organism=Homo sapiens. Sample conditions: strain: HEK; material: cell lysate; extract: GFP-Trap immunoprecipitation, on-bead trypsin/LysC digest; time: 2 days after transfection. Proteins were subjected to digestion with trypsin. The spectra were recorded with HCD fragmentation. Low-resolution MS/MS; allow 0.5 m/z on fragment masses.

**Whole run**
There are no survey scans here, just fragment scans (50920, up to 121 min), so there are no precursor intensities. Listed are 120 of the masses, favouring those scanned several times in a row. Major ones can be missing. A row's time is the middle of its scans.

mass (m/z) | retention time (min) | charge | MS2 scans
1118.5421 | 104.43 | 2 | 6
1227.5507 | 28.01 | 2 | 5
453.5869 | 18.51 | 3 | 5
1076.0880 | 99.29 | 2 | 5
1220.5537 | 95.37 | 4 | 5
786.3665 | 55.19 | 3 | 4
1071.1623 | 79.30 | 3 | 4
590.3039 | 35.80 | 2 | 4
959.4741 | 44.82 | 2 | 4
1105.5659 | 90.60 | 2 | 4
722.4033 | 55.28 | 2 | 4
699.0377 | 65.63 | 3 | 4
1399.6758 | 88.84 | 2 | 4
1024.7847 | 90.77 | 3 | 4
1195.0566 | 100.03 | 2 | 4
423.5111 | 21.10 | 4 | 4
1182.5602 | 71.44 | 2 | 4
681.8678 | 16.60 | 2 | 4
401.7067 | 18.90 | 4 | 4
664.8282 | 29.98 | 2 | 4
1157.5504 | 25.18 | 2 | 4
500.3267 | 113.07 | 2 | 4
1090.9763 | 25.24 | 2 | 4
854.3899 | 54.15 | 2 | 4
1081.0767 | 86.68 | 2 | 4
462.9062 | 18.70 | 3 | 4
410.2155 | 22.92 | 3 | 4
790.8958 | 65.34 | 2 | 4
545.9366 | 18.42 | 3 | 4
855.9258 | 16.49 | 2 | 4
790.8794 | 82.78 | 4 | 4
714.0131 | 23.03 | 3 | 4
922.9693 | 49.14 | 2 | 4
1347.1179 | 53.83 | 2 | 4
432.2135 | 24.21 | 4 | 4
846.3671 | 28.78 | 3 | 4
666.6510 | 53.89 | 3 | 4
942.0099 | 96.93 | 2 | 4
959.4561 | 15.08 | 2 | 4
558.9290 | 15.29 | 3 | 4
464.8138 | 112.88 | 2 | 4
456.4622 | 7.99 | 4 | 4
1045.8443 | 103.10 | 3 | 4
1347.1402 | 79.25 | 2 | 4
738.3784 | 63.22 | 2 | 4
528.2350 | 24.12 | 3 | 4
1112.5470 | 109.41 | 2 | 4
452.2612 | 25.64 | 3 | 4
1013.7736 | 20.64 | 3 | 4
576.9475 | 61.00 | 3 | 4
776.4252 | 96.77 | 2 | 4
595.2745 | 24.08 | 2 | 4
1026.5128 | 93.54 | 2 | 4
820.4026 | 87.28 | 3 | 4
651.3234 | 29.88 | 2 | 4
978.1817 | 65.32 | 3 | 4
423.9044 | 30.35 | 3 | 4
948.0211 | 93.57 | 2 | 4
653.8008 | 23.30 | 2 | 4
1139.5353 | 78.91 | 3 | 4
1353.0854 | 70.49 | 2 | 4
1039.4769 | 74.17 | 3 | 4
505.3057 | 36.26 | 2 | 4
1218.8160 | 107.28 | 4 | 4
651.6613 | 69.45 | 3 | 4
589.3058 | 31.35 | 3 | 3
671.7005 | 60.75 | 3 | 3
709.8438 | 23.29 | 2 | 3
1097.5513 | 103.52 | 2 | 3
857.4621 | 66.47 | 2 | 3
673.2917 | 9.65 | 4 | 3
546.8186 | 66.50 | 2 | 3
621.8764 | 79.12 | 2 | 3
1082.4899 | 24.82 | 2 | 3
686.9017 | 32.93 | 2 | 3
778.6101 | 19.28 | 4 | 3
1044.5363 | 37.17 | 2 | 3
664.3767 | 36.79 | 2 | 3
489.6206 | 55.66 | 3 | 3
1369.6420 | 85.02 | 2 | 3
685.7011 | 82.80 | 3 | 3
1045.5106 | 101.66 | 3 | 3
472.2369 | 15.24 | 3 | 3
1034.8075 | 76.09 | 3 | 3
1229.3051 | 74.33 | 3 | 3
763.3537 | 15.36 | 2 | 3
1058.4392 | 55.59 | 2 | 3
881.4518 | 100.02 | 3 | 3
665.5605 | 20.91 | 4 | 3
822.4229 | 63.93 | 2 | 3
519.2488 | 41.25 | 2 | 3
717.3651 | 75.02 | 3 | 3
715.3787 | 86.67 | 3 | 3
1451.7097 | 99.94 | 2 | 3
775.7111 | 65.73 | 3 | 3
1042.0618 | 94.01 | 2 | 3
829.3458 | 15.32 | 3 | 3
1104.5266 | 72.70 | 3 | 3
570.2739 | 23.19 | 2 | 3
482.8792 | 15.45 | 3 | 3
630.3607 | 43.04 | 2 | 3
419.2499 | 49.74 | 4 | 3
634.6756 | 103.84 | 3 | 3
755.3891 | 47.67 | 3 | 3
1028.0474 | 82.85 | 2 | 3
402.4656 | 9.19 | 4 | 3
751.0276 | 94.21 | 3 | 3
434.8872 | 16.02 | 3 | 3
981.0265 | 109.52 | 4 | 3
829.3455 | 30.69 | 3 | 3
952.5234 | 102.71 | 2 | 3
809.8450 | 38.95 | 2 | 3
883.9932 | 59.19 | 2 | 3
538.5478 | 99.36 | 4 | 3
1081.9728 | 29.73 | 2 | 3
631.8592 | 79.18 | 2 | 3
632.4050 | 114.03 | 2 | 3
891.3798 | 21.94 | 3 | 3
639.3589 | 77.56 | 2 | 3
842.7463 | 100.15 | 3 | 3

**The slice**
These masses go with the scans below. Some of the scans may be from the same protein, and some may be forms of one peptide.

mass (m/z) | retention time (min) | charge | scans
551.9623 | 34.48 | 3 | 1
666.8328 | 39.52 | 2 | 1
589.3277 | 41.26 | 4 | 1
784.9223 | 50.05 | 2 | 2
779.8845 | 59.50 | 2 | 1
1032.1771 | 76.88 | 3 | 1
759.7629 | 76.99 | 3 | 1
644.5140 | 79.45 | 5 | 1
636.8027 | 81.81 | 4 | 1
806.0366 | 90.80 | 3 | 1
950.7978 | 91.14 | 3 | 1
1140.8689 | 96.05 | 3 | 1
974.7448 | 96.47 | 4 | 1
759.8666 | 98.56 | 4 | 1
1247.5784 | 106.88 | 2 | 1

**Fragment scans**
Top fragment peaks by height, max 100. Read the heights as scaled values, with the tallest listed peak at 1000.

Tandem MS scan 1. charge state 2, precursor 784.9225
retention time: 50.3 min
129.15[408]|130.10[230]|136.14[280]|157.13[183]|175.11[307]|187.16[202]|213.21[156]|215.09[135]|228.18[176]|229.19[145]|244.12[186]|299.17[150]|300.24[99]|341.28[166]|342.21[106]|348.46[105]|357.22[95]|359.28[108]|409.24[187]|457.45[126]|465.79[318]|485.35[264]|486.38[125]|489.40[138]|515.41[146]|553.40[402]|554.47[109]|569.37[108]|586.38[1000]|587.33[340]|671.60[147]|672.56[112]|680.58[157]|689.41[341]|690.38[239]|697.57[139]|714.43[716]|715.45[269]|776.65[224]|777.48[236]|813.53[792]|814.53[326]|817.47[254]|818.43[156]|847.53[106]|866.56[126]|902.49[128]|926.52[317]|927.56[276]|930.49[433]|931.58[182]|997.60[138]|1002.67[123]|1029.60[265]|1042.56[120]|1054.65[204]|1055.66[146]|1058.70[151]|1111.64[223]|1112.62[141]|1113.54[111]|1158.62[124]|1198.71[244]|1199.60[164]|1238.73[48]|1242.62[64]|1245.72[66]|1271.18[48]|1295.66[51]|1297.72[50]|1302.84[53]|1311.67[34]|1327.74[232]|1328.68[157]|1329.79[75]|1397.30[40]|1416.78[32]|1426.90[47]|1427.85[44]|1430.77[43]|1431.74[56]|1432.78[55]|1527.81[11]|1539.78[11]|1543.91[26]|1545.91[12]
Peptide: RPVRENSSGARSPR
Confidence in the match: 0.99
Alternative assignments: none in contention
Ion assignments:
175.11,y1 +R
359.28,y3 +SP
515.41,y4 +R
586.38,y5 +A
817.47,y8 +SSG
409.24,y8²⁺
926.52,b8
1054.65,b10 +GA
157.13,y1-H2O
341.28,y3-H2O
569.37,y5-NH3
1042.56,y10-H2O
1198.71,y11-H2O
129.15,a1
587.33,y5 iso1
818.43,y8 iso1
1055.66,b10 iso1
1199.60,y11-H2O iso1

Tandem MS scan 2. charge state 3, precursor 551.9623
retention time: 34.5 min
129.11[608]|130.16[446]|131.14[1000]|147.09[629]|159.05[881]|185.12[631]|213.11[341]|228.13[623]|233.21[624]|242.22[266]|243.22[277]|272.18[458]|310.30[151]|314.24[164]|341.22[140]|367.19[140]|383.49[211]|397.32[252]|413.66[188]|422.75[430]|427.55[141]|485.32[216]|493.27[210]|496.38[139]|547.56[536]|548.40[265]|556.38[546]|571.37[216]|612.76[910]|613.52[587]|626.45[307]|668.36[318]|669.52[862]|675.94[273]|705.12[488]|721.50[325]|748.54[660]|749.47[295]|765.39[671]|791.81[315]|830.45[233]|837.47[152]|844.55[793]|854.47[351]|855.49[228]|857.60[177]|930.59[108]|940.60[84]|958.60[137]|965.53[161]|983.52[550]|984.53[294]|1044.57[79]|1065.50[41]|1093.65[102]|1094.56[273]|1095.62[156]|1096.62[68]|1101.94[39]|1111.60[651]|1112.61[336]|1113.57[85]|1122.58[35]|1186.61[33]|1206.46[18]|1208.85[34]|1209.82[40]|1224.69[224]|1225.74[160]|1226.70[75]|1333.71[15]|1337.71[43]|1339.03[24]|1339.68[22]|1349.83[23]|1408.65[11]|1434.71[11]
Peptide: ASSALIQESLKESYK
Confidence in the match: 0.99
Alternative assignments: none in contention
Ion assignments:
147.09,y1 +K
310.30,y2 +Y
397.32,y3 +S
854.47,y7
427.55,y7²⁺
983.52,y8 +E
1111.60,y9 +Q
556.38,y9²⁺
1224.69,y10 +I
612.76,y10²⁺
1337.71,y11 +L
669.52,y11²⁺
1408.65,y12 +A
705.12,y12²⁺
748.54,y13²⁺ +S
791.81,y14²⁺ +S
159.05,b2 +AS
129.11,y1-H2O
837.47,y7-NH3
965.53,y8-H2O
1094.56,y9-NH3
228.13,b3-H2O
131.14,a2
855.49,y7 iso1
984.53,y8 iso1
1095.62,y9-NH3 iso1
1112.61,y9 iso1
1225.74,y10 iso1

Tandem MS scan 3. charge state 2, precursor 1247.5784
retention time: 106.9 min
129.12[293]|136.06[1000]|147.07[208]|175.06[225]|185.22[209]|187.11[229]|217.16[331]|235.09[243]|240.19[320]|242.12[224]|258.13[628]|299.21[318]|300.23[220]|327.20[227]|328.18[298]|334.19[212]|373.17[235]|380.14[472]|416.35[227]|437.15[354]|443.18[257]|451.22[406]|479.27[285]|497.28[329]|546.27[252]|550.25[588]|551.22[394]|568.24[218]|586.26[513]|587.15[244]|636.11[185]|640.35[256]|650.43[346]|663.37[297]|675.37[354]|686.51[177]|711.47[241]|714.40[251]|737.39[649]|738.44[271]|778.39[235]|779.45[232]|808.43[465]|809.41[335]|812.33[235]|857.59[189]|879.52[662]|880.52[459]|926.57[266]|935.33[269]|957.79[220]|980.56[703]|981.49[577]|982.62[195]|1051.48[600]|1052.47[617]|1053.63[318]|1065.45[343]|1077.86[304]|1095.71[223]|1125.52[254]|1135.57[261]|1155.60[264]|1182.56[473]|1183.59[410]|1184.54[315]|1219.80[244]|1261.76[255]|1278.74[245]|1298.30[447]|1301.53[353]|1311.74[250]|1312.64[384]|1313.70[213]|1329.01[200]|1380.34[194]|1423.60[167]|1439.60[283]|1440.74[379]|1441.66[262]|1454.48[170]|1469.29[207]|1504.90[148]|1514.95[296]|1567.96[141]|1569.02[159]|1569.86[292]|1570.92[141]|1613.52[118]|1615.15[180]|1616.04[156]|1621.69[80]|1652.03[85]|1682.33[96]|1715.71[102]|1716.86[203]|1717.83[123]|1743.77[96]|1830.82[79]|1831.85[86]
Peptide: LCYVALDFEQEMATAASSSSLEK isolated at M+1
Confidence in the match: 0.40
Alternative assignments: LCYVALDFEQ[+0.9840]EMATAASSSSLEK [0.40]; other [0.20]
Deamidation and a 13C precursor both add about 1 Da.
Ion assignments, taking the likeliest candidate:
147.07,y1 +K
650.43,y6
737.39,y7 +S
808.43,y8 +A
879.52,y9 +A
980.56,y10 +T
1051.48,y11 +A
1439.60,y14 +QEM
1715.71,y16 +FE
1830.82,y17 +D
217.16,b2 +LC
380.14,b3 +Y
479.27,b4 +V
550.25,b5 +A
663.37,b6 +L
778.39,b7 +D
129.12,y1-H2O
258.13,y2-H2O
546.27,y5-NH3
711.47,y14-H2O²⁺
451.22,a4
1182.56,y12 or b10
1311.74,y13 or b11
136.06,imm. Y
738.44,y7 iso1
880.52,y9 iso1
1831.85,y17 iso1

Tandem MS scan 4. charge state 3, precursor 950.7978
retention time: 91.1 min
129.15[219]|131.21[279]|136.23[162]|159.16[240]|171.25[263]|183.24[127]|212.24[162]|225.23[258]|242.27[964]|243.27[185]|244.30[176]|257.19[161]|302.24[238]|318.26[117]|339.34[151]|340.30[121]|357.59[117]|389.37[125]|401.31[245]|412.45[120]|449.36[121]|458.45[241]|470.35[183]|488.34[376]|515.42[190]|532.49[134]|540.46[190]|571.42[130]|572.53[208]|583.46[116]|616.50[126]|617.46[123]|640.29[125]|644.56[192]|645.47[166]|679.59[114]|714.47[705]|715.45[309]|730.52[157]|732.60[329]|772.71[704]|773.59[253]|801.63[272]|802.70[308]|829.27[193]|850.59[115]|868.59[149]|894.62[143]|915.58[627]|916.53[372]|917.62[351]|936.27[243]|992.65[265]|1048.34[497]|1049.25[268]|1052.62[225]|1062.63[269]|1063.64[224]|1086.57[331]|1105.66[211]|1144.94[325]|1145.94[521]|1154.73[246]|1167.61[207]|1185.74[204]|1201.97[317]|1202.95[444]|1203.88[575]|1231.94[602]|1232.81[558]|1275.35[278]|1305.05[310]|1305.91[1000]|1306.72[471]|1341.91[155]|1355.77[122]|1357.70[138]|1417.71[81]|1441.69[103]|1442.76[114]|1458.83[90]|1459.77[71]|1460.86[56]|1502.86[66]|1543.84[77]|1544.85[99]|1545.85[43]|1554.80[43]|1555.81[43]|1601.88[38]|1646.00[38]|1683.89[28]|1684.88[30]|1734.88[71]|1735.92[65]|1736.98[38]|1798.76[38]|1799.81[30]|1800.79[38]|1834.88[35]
Peptide: IQFGPNVNFVFETHDLSCASPATISR
Confidence in the match: 0.90
Alternative assignments: none in contention
Ion assignments:
644.56,y6
992.65,y10
1105.66,y11 +L
1357.70,y13 +HD
679.59,y13²⁺
1458.83,y14 +T
1734.88,y16 +FE
1048.34,y19²⁺ +NFV
1154.73,y21²⁺ +NV
1202.95,y22²⁺ +P
1231.94,y23²⁺ +G
1305.05,y24²⁺ +F
242.27,b2 +IQ
389.37,b3 +F
1441.69,y14-NH3
640.29,b6-NH3
802.70,y22³⁺ or y8
1442.76,y14-NH3 iso1
1459.77,y14 iso1
1735.92,y16 iso1

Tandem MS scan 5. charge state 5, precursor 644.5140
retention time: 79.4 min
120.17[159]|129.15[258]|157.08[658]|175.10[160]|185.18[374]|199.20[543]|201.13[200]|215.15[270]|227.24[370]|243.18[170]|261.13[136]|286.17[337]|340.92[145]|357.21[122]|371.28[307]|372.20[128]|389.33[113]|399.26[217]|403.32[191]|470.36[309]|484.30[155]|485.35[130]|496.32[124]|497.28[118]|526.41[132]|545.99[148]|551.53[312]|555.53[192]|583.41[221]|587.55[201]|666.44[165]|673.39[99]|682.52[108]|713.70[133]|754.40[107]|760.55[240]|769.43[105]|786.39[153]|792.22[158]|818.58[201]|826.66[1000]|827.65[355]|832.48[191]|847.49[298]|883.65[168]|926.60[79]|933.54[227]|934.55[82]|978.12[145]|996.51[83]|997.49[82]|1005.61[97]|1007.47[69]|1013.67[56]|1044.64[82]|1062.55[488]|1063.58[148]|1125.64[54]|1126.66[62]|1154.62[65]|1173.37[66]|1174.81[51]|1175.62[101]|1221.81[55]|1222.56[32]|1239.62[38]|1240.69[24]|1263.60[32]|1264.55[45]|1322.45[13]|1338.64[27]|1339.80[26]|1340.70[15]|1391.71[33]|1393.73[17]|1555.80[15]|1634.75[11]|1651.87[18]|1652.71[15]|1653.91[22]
Peptide: AIVDALPPPCESACTVPTDVDKWFHHQKN
Confidence in the match: 0.90
Alternative assignments: none in contention
Ion assignments:
261.13,y2 +KN
389.33,y3 +Q
526.41,y4 +H
996.51,y7 +WFH
1239.62,y9 +DK
1338.64,y10 +V
1651.87,y13 +PTD
826.66,y13²⁺
926.60,y15²⁺ +TV
978.12,y16²⁺ +C
1013.67,y17²⁺ +A
1173.37,y20²⁺ +CES
847.49,y22³⁺ +PP
185.18,b2 +AI
399.26,b4 +VD
470.36,b5 +A
583.41,b6 +L
340.92,b7²⁺ +P
1264.55,b13
883.65,b18²⁺
243.18,y2-H2O
371.28,y3-H2O
1175.62,b12-H2O
157.08,a2
120.17,imm. F
1240.69,y9 iso1
1339.80,y10 iso1
1652.71,y13 iso1

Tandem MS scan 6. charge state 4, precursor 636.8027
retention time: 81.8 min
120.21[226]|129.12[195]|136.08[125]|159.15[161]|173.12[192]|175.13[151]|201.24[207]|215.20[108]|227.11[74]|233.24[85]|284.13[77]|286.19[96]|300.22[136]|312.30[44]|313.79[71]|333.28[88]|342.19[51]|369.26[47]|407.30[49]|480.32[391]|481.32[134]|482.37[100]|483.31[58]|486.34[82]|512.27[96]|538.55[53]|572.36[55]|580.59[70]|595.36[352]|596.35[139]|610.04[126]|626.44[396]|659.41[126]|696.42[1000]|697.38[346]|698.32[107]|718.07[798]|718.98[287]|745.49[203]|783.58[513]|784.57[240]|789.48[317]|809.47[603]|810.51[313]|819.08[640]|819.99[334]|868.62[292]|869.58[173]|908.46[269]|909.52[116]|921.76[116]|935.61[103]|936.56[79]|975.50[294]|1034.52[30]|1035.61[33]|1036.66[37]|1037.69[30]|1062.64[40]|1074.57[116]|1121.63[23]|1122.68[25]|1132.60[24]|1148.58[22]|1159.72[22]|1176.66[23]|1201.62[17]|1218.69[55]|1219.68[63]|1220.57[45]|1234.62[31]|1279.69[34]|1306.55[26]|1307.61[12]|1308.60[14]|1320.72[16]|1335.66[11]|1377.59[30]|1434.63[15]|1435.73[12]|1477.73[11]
Peptide: KMEDEMDRLATNMAVITDFSAR
Confidence in the match: 0.99
Alternative assignments: none in contention
Ion assignments:
175.13,y1 +R
333.28,y3 +SA
480.32,y4 +F
595.36,y5 +D
696.42,y6 +T
809.47,y7 +I
908.46,y8 +V
1035.61,b8
1148.58,b9 +L
1219.68,b10 +A
1320.72,b11 +T
1434.63,b12 +N
718.07,b12²⁺
783.58,b13²⁺ +M
819.08,b14²⁺ +A
868.62,b15²⁺ +V
975.50,b17²⁺ +IT
486.34,b4-H2O
1201.62,b10-H2O
1176.66,b21-H2O²⁺
120.21,imm. F
481.32,y4 iso1
596.35,y5 iso1
697.38,y6 iso1
810.51,y7 iso1
909.52,y8 iso1
1220.57,b10 iso1
1435.73,b12 iso1

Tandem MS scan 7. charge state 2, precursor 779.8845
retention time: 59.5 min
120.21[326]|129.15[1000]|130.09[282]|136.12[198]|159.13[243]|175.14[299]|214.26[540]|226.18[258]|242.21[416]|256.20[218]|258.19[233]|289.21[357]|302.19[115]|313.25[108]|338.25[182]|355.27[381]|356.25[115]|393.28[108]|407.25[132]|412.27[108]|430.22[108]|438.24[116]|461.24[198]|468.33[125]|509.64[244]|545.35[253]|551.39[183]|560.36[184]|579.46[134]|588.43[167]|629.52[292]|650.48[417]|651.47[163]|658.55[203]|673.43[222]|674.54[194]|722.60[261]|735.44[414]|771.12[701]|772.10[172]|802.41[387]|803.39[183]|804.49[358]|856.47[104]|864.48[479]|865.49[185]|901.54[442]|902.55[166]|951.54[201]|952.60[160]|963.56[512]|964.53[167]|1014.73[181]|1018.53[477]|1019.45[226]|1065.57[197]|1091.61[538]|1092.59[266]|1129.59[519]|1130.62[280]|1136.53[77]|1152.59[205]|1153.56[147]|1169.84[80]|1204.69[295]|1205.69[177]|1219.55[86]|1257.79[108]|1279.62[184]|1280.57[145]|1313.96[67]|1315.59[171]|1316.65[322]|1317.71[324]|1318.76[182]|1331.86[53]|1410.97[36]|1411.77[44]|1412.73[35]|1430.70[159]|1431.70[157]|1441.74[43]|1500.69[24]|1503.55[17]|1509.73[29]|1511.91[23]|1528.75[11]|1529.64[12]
Peptide: DWKDIVNQVGDNR
Confidence in the match: 0.99
Alternative assignments: none in contention
Ion assignments:
175.14,y1 +R
289.21,y2 +N
461.24,y4 +GD
560.36,y5 +V
802.41,y7 +NQ
901.54,y8 +V
1129.59,y10 +DI
1257.79,y11 +K
629.52,y11²⁺
722.60,y12²⁺ +W
302.19,b2 +DW
430.22,b3 +K
545.35,b4 +D
412.27,b3-H2O
771.12,prec-H2O²⁺
159.13,imm. W
803.39,y7 iso1
902.55,y8 iso1
1130.62,y10 iso1

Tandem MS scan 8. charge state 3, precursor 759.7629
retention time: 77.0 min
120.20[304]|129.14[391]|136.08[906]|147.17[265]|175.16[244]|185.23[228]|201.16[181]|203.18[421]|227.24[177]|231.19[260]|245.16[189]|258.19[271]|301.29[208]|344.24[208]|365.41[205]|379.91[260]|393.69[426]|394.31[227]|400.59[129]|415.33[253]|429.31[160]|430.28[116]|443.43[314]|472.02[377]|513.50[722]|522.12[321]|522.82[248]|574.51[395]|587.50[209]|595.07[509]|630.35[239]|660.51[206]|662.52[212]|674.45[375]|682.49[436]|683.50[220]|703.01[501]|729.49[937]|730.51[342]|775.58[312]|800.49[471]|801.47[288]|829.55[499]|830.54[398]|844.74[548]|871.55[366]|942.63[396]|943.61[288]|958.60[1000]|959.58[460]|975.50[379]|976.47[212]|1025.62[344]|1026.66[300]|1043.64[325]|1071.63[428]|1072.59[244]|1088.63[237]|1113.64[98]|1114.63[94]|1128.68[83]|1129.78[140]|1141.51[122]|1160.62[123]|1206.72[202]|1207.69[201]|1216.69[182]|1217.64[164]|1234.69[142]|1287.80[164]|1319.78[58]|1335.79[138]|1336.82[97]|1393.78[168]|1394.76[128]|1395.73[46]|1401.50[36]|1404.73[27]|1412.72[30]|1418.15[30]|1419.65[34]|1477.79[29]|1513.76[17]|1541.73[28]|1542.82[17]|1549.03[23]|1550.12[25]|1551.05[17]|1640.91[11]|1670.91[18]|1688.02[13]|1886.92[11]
Peptide: RAQLAAAFITYLSAAPESLRK
Confidence in the match: 0.99
Alternative assignments: none in contention
Ion assignments:
147.17,y1 +K
729.49,y6
365.41,y6²⁺
800.49,y7 +A
871.55,y8 +A
958.60,y9 +S
1071.63,y10 +L
1234.69,y11 +Y
1335.79,y12 +T
1025.62,y19²⁺
682.49,b7
829.55,b8 +F
415.33,b8²⁺
942.63,b9 +I
472.02,b9²⁺
1043.64,b10 +T
522.12,b10²⁺
1206.72,b11 +Y
1319.78,b12 +L
660.51,b12²⁺
1477.79,b14 +SA
1549.03,b15 +A
1216.69,y11-H2O
513.50,b10-H2O²⁺
595.07,b11-H2O²⁺
129.14,a1 or y1-H2O
120.20,imm. F
136.08,imm. Y
683.50,b7 iso1
730.51,y6 iso1
801.47,y7 iso1
943.61,b9 iso1
959.58,y9 iso1
1072.59,y10 iso1
1217.64,y11-H2O iso1
1336.82,y12 iso1
1550.12,b15 iso1

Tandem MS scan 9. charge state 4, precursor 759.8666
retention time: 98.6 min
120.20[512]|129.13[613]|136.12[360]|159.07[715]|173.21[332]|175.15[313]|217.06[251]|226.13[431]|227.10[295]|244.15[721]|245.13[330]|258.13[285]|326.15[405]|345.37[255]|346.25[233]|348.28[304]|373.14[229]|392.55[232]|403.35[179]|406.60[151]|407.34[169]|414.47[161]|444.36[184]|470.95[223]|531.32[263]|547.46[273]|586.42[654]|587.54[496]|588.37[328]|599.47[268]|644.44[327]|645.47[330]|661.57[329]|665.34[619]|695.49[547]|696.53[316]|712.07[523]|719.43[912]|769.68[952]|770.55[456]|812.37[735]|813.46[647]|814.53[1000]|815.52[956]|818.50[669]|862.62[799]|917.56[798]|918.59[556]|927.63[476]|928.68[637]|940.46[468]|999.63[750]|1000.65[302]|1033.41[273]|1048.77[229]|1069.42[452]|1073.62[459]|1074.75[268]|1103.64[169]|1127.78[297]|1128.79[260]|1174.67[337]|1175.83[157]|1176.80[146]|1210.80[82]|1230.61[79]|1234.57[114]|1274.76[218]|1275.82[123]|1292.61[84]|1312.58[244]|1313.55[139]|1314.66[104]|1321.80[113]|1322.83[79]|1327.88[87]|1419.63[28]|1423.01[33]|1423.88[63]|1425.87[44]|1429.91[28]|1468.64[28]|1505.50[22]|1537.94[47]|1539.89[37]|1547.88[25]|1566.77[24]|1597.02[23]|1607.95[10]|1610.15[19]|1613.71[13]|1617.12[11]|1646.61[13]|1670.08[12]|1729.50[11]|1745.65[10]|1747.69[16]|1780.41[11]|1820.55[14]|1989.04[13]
Peptide: GMHPELFQENEWDTFTGVVVGDMLRK isolated at M+1
Confidence in the match: 0.99
Alternative assignments: none in contention
Ion assignments:
547.46,y4
719.43,y6 +GD
818.50,y7 +V
917.56,y8 +V
1073.62,y10 +GV
1174.67,y11 +T
1321.80,y12 +F
661.57,y12²⁺
712.07,y13²⁺ +T
1537.94,y14 +D
769.68,y14²⁺
862.62,y15²⁺ +W
1048.77,y18²⁺ +ENE
326.15,b3 +GMH
665.34,b6 +PEL
812.37,b7 +F
406.60,b7²⁺
940.46,b8 +Q
470.95,b8²⁺
1069.42,b9 +E
1312.58,b11 +NE
1613.71,b13 +WD
129.13,y1-H2O
999.63,y9-NH3
1103.64,y19-H2O²⁺
120.20,imm. F
159.07,imm. W
918.59,y8 iso1
1000.65,y9-NH3 iso1
1074.75,y10 iso1
1175.83,y11 iso1
1313.55,b11 iso1
1322.83,y12 iso1

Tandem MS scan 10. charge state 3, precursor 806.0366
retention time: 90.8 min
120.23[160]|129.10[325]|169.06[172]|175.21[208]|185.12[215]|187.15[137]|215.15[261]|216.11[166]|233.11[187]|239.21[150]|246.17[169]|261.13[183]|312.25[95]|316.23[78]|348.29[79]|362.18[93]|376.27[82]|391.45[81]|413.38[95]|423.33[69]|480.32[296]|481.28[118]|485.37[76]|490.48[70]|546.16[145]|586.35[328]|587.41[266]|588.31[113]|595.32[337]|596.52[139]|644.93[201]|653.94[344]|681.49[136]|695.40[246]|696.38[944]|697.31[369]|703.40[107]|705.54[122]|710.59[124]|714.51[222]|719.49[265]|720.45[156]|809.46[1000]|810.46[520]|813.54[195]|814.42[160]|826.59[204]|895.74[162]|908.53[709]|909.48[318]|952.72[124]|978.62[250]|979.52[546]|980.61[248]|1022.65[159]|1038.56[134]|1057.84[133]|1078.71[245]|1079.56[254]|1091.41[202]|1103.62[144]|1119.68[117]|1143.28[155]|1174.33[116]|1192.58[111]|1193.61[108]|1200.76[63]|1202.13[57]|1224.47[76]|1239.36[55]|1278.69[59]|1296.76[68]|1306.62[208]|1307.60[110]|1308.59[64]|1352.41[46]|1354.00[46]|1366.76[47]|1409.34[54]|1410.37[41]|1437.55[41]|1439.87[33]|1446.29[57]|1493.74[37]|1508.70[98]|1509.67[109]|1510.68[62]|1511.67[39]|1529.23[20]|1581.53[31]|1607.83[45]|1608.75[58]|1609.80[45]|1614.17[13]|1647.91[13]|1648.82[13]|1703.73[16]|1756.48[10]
Against scan 6, this peptide measures about 128.09 Da lighter. The peaks in common include scan 6's y1, y4, y5, y6, y7 and y8. Shifted by that mass, divided by the ion's charge: scan 6's b10 to 1091.41 (b9 here), b11 to 1192.58 (b10 here), b12 to 1306.62 (b11 here), b12²⁺ to 653.94 (b11²⁺ here), b13²⁺ to 719.49 (b12²⁺ here).
Peptide: MEDEMDRLATNMAVITDFSAR
Confidence in the match: 0.99
Alternative assignments: none in contention
Ion assignments:
175.21,y1 +R
246.17,y2 +A
480.32,y4 +FS
595.32,y5 +D
696.38,y6 +T
809.46,y7 +I
908.53,y8 +V
979.52,y9 +A
490.48,y9²⁺
1078.71,y19²⁺
1143.28,y20²⁺ +E
261.13,b2 +ME
1091.41,b9
1192.58,b10 +T
1306.62,b11 +N
653.94,b11²⁺
1437.55,b12 +M
719.49,b12²⁺
1508.70,b13 +A
1607.83,b14 +V
316.23,y3-NH3
1647.91,y15-H2O
644.93,b11-H2O²⁺
233.11,a2
348.29,a3
376.27,b3 or b6²⁺
120.23,imm. F
481.28,y4 iso1
697.31,y6 iso1
810.46,y7 iso1
909.48,y8 iso1
980.61,y9 iso1
1307.60,b11 iso1
1648.82,y15-H2O iso1

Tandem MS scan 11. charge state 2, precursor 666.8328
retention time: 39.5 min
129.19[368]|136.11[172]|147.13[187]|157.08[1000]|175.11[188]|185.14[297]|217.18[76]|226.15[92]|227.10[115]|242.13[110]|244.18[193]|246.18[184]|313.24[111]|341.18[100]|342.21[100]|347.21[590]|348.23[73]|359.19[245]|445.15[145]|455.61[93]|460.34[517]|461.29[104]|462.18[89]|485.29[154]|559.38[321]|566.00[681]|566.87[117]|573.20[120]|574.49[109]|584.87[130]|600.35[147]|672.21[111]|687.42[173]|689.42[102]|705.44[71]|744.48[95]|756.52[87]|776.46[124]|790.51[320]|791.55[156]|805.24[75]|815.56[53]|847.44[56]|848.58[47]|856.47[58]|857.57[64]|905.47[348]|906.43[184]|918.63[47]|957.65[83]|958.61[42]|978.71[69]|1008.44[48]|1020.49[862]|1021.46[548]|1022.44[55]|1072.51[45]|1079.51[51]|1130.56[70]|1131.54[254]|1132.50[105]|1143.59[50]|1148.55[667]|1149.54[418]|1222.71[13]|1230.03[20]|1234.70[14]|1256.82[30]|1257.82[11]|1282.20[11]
Peptide: AIQDDCQVITAR
Confidence in the match: 0.90
Alternative assignments: none in contention
Ion assignments:
175.11,y1 +R
246.18,y2 +A
347.21,y3 +T
460.34,y4 +I
559.38,y5 +V
687.42,y6 +Q
790.51,y7 +C
905.47,y8 +D
1020.49,y9 +D
1148.55,y10 +Q
185.14,b2 +AI
313.24,b3 +Q
1131.54,y10-NH3
566.00,y10-H2O²⁺
856.47,b8-NH3
157.08,a2 or y1-H2O
461.29,y4 iso1
791.55,y7 iso1
906.43,y8 iso1
1021.46,y9 iso1
1132.50,y10-NH3 iso1
1149.54,y10 iso1

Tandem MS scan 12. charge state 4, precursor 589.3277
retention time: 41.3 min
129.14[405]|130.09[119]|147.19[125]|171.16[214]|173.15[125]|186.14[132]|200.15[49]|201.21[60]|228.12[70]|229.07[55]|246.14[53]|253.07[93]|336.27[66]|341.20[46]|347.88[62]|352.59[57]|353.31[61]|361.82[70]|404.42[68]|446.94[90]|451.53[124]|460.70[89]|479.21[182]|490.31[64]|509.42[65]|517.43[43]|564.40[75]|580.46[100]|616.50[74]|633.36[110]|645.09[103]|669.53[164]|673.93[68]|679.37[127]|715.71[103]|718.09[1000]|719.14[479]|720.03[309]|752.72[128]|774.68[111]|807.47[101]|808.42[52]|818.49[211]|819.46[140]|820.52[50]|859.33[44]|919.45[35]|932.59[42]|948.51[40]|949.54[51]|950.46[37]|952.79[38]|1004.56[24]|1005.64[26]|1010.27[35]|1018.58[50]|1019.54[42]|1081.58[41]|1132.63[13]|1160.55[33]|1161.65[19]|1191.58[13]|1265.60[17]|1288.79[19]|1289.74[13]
Peptide: unassigned

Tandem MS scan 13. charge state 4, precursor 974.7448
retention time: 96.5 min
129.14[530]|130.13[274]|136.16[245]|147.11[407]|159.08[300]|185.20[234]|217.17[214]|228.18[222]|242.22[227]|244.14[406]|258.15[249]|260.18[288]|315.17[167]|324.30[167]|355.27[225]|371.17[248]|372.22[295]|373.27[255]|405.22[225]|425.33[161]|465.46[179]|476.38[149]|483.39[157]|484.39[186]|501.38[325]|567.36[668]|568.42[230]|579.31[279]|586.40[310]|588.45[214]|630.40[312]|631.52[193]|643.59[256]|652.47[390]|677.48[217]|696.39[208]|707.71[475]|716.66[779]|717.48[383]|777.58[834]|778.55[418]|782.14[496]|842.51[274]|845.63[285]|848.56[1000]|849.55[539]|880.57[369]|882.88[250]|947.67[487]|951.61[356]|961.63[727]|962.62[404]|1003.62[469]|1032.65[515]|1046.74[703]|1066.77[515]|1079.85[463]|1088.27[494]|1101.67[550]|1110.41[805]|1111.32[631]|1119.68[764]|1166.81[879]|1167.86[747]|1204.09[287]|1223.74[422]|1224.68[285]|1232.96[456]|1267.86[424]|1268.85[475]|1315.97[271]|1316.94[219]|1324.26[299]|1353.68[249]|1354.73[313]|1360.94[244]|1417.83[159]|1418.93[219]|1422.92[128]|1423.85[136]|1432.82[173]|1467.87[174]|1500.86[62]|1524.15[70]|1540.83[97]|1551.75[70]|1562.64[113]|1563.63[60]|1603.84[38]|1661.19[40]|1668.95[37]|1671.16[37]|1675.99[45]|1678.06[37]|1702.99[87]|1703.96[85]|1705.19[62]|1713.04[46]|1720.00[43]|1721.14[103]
Peptide: QVAHFYNSIDQQMIQSQRPMMLQSALAFEQIIK isolated at M+2
Confidence in the match: 0.75
Alternative assignments: QVAHFYNSIDQQMIQSQRPMMLQ[Deamidated]SALAFEQIIK isolated at M+1 [0.10]; QVAHFYNSIDQQMIQSQ[Deamidated]RPMMLQSALAFEQIIK isolated at M+1 [0.10]
Deamidation and a 13C precursor both add about 1 Da.
Ion assignments, taking the likeliest candidate:
147.11,y1 +K
260.18,y2 +I
501.38,y4 +QI
630.40,y5 +E
777.58,y6 +F
848.56,y7 +A
961.63,y8 +L
1032.65,y9 +A
1119.68,y10 +S
1720.00,y15
1110.41,y19²⁺
1166.81,y20²⁺ +I
1417.83,y24²⁺
228.18,b2 +QV
588.45,b10²⁺
652.47,b11²⁺ +Q
716.66,b12²⁺ +Q
1562.64,b13 +M
782.14,b13²⁺
1675.99,b14 +I
1088.27,b18²⁺
1267.86,b21²⁺ +PMM
845.63,b21³⁺
1324.26,b22²⁺ +L
1524.15,b26²⁺
129.14,y1-H2O
242.22,y2-H2O
355.27,y3-H2O
483.39,y4-H2O
484.39,y4-NH3
1702.99,y15-NH3
1721.14,y29-H2O²⁺
842.51,b7-H2O
1422.92,b24-H2O²⁺
136.16,imm. Y
778.55,y6 iso1
849.55,y7 iso1
962.62,y8 iso1
1563.63,b13 iso1
1703.96,y15-NH3 iso1

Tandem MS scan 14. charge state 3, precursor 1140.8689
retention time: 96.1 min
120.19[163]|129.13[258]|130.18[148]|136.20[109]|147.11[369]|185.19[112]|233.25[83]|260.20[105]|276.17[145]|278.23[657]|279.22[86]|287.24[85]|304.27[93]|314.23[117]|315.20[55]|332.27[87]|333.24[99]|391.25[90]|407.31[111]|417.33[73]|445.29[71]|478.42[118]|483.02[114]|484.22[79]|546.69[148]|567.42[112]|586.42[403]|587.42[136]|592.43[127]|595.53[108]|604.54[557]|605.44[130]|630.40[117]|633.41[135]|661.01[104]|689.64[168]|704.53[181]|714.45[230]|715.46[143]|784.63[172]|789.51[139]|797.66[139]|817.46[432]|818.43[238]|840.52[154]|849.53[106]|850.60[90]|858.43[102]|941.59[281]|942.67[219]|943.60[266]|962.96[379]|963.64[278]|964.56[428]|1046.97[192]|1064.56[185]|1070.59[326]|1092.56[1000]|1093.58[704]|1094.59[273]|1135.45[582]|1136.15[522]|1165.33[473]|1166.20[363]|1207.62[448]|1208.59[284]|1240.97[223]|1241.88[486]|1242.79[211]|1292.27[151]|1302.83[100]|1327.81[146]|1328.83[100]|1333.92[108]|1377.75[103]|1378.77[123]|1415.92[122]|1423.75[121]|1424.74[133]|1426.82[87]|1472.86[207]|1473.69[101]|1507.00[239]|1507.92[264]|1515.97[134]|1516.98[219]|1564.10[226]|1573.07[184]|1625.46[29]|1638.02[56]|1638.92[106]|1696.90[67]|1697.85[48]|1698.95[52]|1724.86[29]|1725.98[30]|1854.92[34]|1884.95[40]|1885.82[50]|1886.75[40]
Peptide: FRCPEALFQPSFLGMESCGIHETTFNSIMK
Confidence in the match: 0.90
Alternative assignments: none in contention
Ion assignments:
147.11,y1 +K
278.23,y2 +M
391.25,y3 +I
478.42,y4 +S
592.43,y5 +N
840.52,y7 +TF
941.59,y8 +T
1070.59,y9 +E
1207.62,y10 +H
604.54,y10²⁺
1377.75,y12 +GI
689.64,y12²⁺
1696.90,y15 +ESC
1884.95,y17 +GM
1165.33,y21²⁺
1302.83,y23²⁺ +FQ
1507.92,y27²⁺
304.27,b2 +FR
407.31,b3 +C
633.41,b5 +PE
817.46,b7 +AL
964.56,b8 +F
483.02,b8²⁺
1092.56,b9 +Q
595.53,b10²⁺ +P
1423.75,b12 +SF
797.66,b14²⁺ +LG
1724.86,b15 +M
1240.97,b22²⁺
1515.97,b27²⁺
1638.02,b29²⁺ +IM
129.13,y1-H2O
260.20,y2-H2O
287.24,b2-NH3
276.17,a2
789.51,a7
661.01,y11²⁺ or y18-H2O³⁺
784.63,y14²⁺ or b21³⁺
120.19,imm. F
818.43,b7 iso1
1093.58,b9 iso1
1208.59,y10 iso1
1424.74,b12 iso1
1697.85,y15 iso1
1725.98,b15 iso1
1885.82,y17 iso1

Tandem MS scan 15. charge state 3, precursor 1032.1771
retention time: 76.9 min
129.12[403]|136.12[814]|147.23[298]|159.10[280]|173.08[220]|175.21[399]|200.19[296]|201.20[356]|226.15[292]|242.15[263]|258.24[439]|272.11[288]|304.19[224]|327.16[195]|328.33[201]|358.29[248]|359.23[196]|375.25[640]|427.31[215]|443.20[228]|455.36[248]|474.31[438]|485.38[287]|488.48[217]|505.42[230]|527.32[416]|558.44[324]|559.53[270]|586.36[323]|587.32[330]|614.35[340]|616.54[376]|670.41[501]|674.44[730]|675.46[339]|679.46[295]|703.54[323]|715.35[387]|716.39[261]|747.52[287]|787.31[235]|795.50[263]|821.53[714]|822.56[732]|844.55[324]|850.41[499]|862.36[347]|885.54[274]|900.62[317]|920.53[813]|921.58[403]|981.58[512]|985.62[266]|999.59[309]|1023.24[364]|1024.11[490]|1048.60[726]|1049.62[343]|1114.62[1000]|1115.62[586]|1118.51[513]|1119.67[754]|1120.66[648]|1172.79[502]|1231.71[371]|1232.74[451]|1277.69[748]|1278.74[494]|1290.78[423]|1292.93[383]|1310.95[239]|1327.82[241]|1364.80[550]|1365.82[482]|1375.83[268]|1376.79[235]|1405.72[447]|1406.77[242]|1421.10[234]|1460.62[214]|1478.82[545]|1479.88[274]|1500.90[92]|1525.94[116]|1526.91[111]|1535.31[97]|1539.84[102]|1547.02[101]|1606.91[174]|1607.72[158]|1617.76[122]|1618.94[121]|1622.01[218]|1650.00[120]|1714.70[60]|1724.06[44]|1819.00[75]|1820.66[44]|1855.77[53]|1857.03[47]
Peptide: RDSPASTSSDNLGSLQNSGTAQVFSLVAER
Confidence in the match: 0.99
Alternative assignments: none in contention
Ion assignments:
175.21,y1 +R
304.19,y2 +E
375.25,y3 +A
474.31,y4 +V
587.32,y5 +L
674.44,y6 +S
821.53,y7 +F
920.53,y8 +V
1048.60,y9 +Q
1119.67,y10 +A
1277.69,y12 +GT
1364.80,y13 +S
1478.82,y14 +N
1606.91,y15 +Q
272.11,b2 +RD
527.32,b5 +SPA
614.35,b6 +S
715.35,b7 +T
1118.51,b11
1231.71,b12 +L
616.54,b12²⁺
1024.11,b21²⁺
900.62,b18-H2O²⁺
1857.03,b19-H2O
129.12,a1
358.29,b7²⁺ or y3-NH3
1460.62,b29²⁺ or y29-H2O²⁺
675.46,y6 iso1
921.58,y8 iso1
1049.62,y9 iso1
1120.66,y10 iso1
1278.74,y12 iso1
1365.82,y13 iso1
1479.88,y14 iso1
1607.72,y15 iso1

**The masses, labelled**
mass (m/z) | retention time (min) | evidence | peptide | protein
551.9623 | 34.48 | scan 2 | ASSALIQESLKESYK | DYNC2H1
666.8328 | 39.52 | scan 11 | AIQDDCQVITAR | VPS51
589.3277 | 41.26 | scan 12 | unassigned | -
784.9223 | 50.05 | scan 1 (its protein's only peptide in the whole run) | RPVRENSSGARSPR | SOX3 (rests on one peptide)
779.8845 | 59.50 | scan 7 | DWKDIVNQVGDNR | DYNC2H1
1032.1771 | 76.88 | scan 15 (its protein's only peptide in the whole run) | RDSPASTSSDNLGSLQNSGTAQVFSLVAER | UBR3 (rests on one peptide)
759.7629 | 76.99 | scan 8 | RAQLAAAFITYLSAAPESLRK | DYNC2H1
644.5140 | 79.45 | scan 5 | AIVDALPPPCESACTVPTDVDKWFHHQKN | PPA1
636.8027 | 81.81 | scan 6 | KMEDEMDRLATNMAVITDFSAR | VPS51
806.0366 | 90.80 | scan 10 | MEDEMDRLATNMAVITDFSAR | VPS51
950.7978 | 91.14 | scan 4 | IQFGPNVNFVFETHDLSCASPATISR | DYNC2H1
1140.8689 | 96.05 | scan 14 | FRCPEALFQPSFLGMESCGIHETTFNSIMK | ACTB (or a close relative)
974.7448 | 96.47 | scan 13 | QVAHFYNSIDQQMIQSQRPMMLQSALAFEQIIK isolated at M+2 (uncertain) | DYNC2H1
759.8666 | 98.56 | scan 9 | GMHPELFQENEWDTFTGVVVGDMLRK isolated at M+1 | DYNC2H1
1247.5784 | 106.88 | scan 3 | LCYVALDFEQEMATAASSSSLEK isolated at M+1 (only a guess) | ACTB (or a close relative), if the peptide is right

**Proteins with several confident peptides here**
- Scans 2, 4, 7, 8, 9 and 13: 6 peptides of Cytoplasmic dynein 2 heavy chain 1 (DYNC2H1, Q8NCM8). These scans cover residues 619-651, 1294-1306, 2084-2109, 3203-3223, 3466-3480 and 3578-3603 of its 4307 residues.
- Scans 6, 10 and 11: 3 peptides of Vacuolar protein sorting-associated protein 51 homolog (VPS51, Q9UID3). These scans cover residues 131-152 and 221-232 of its 782 residues.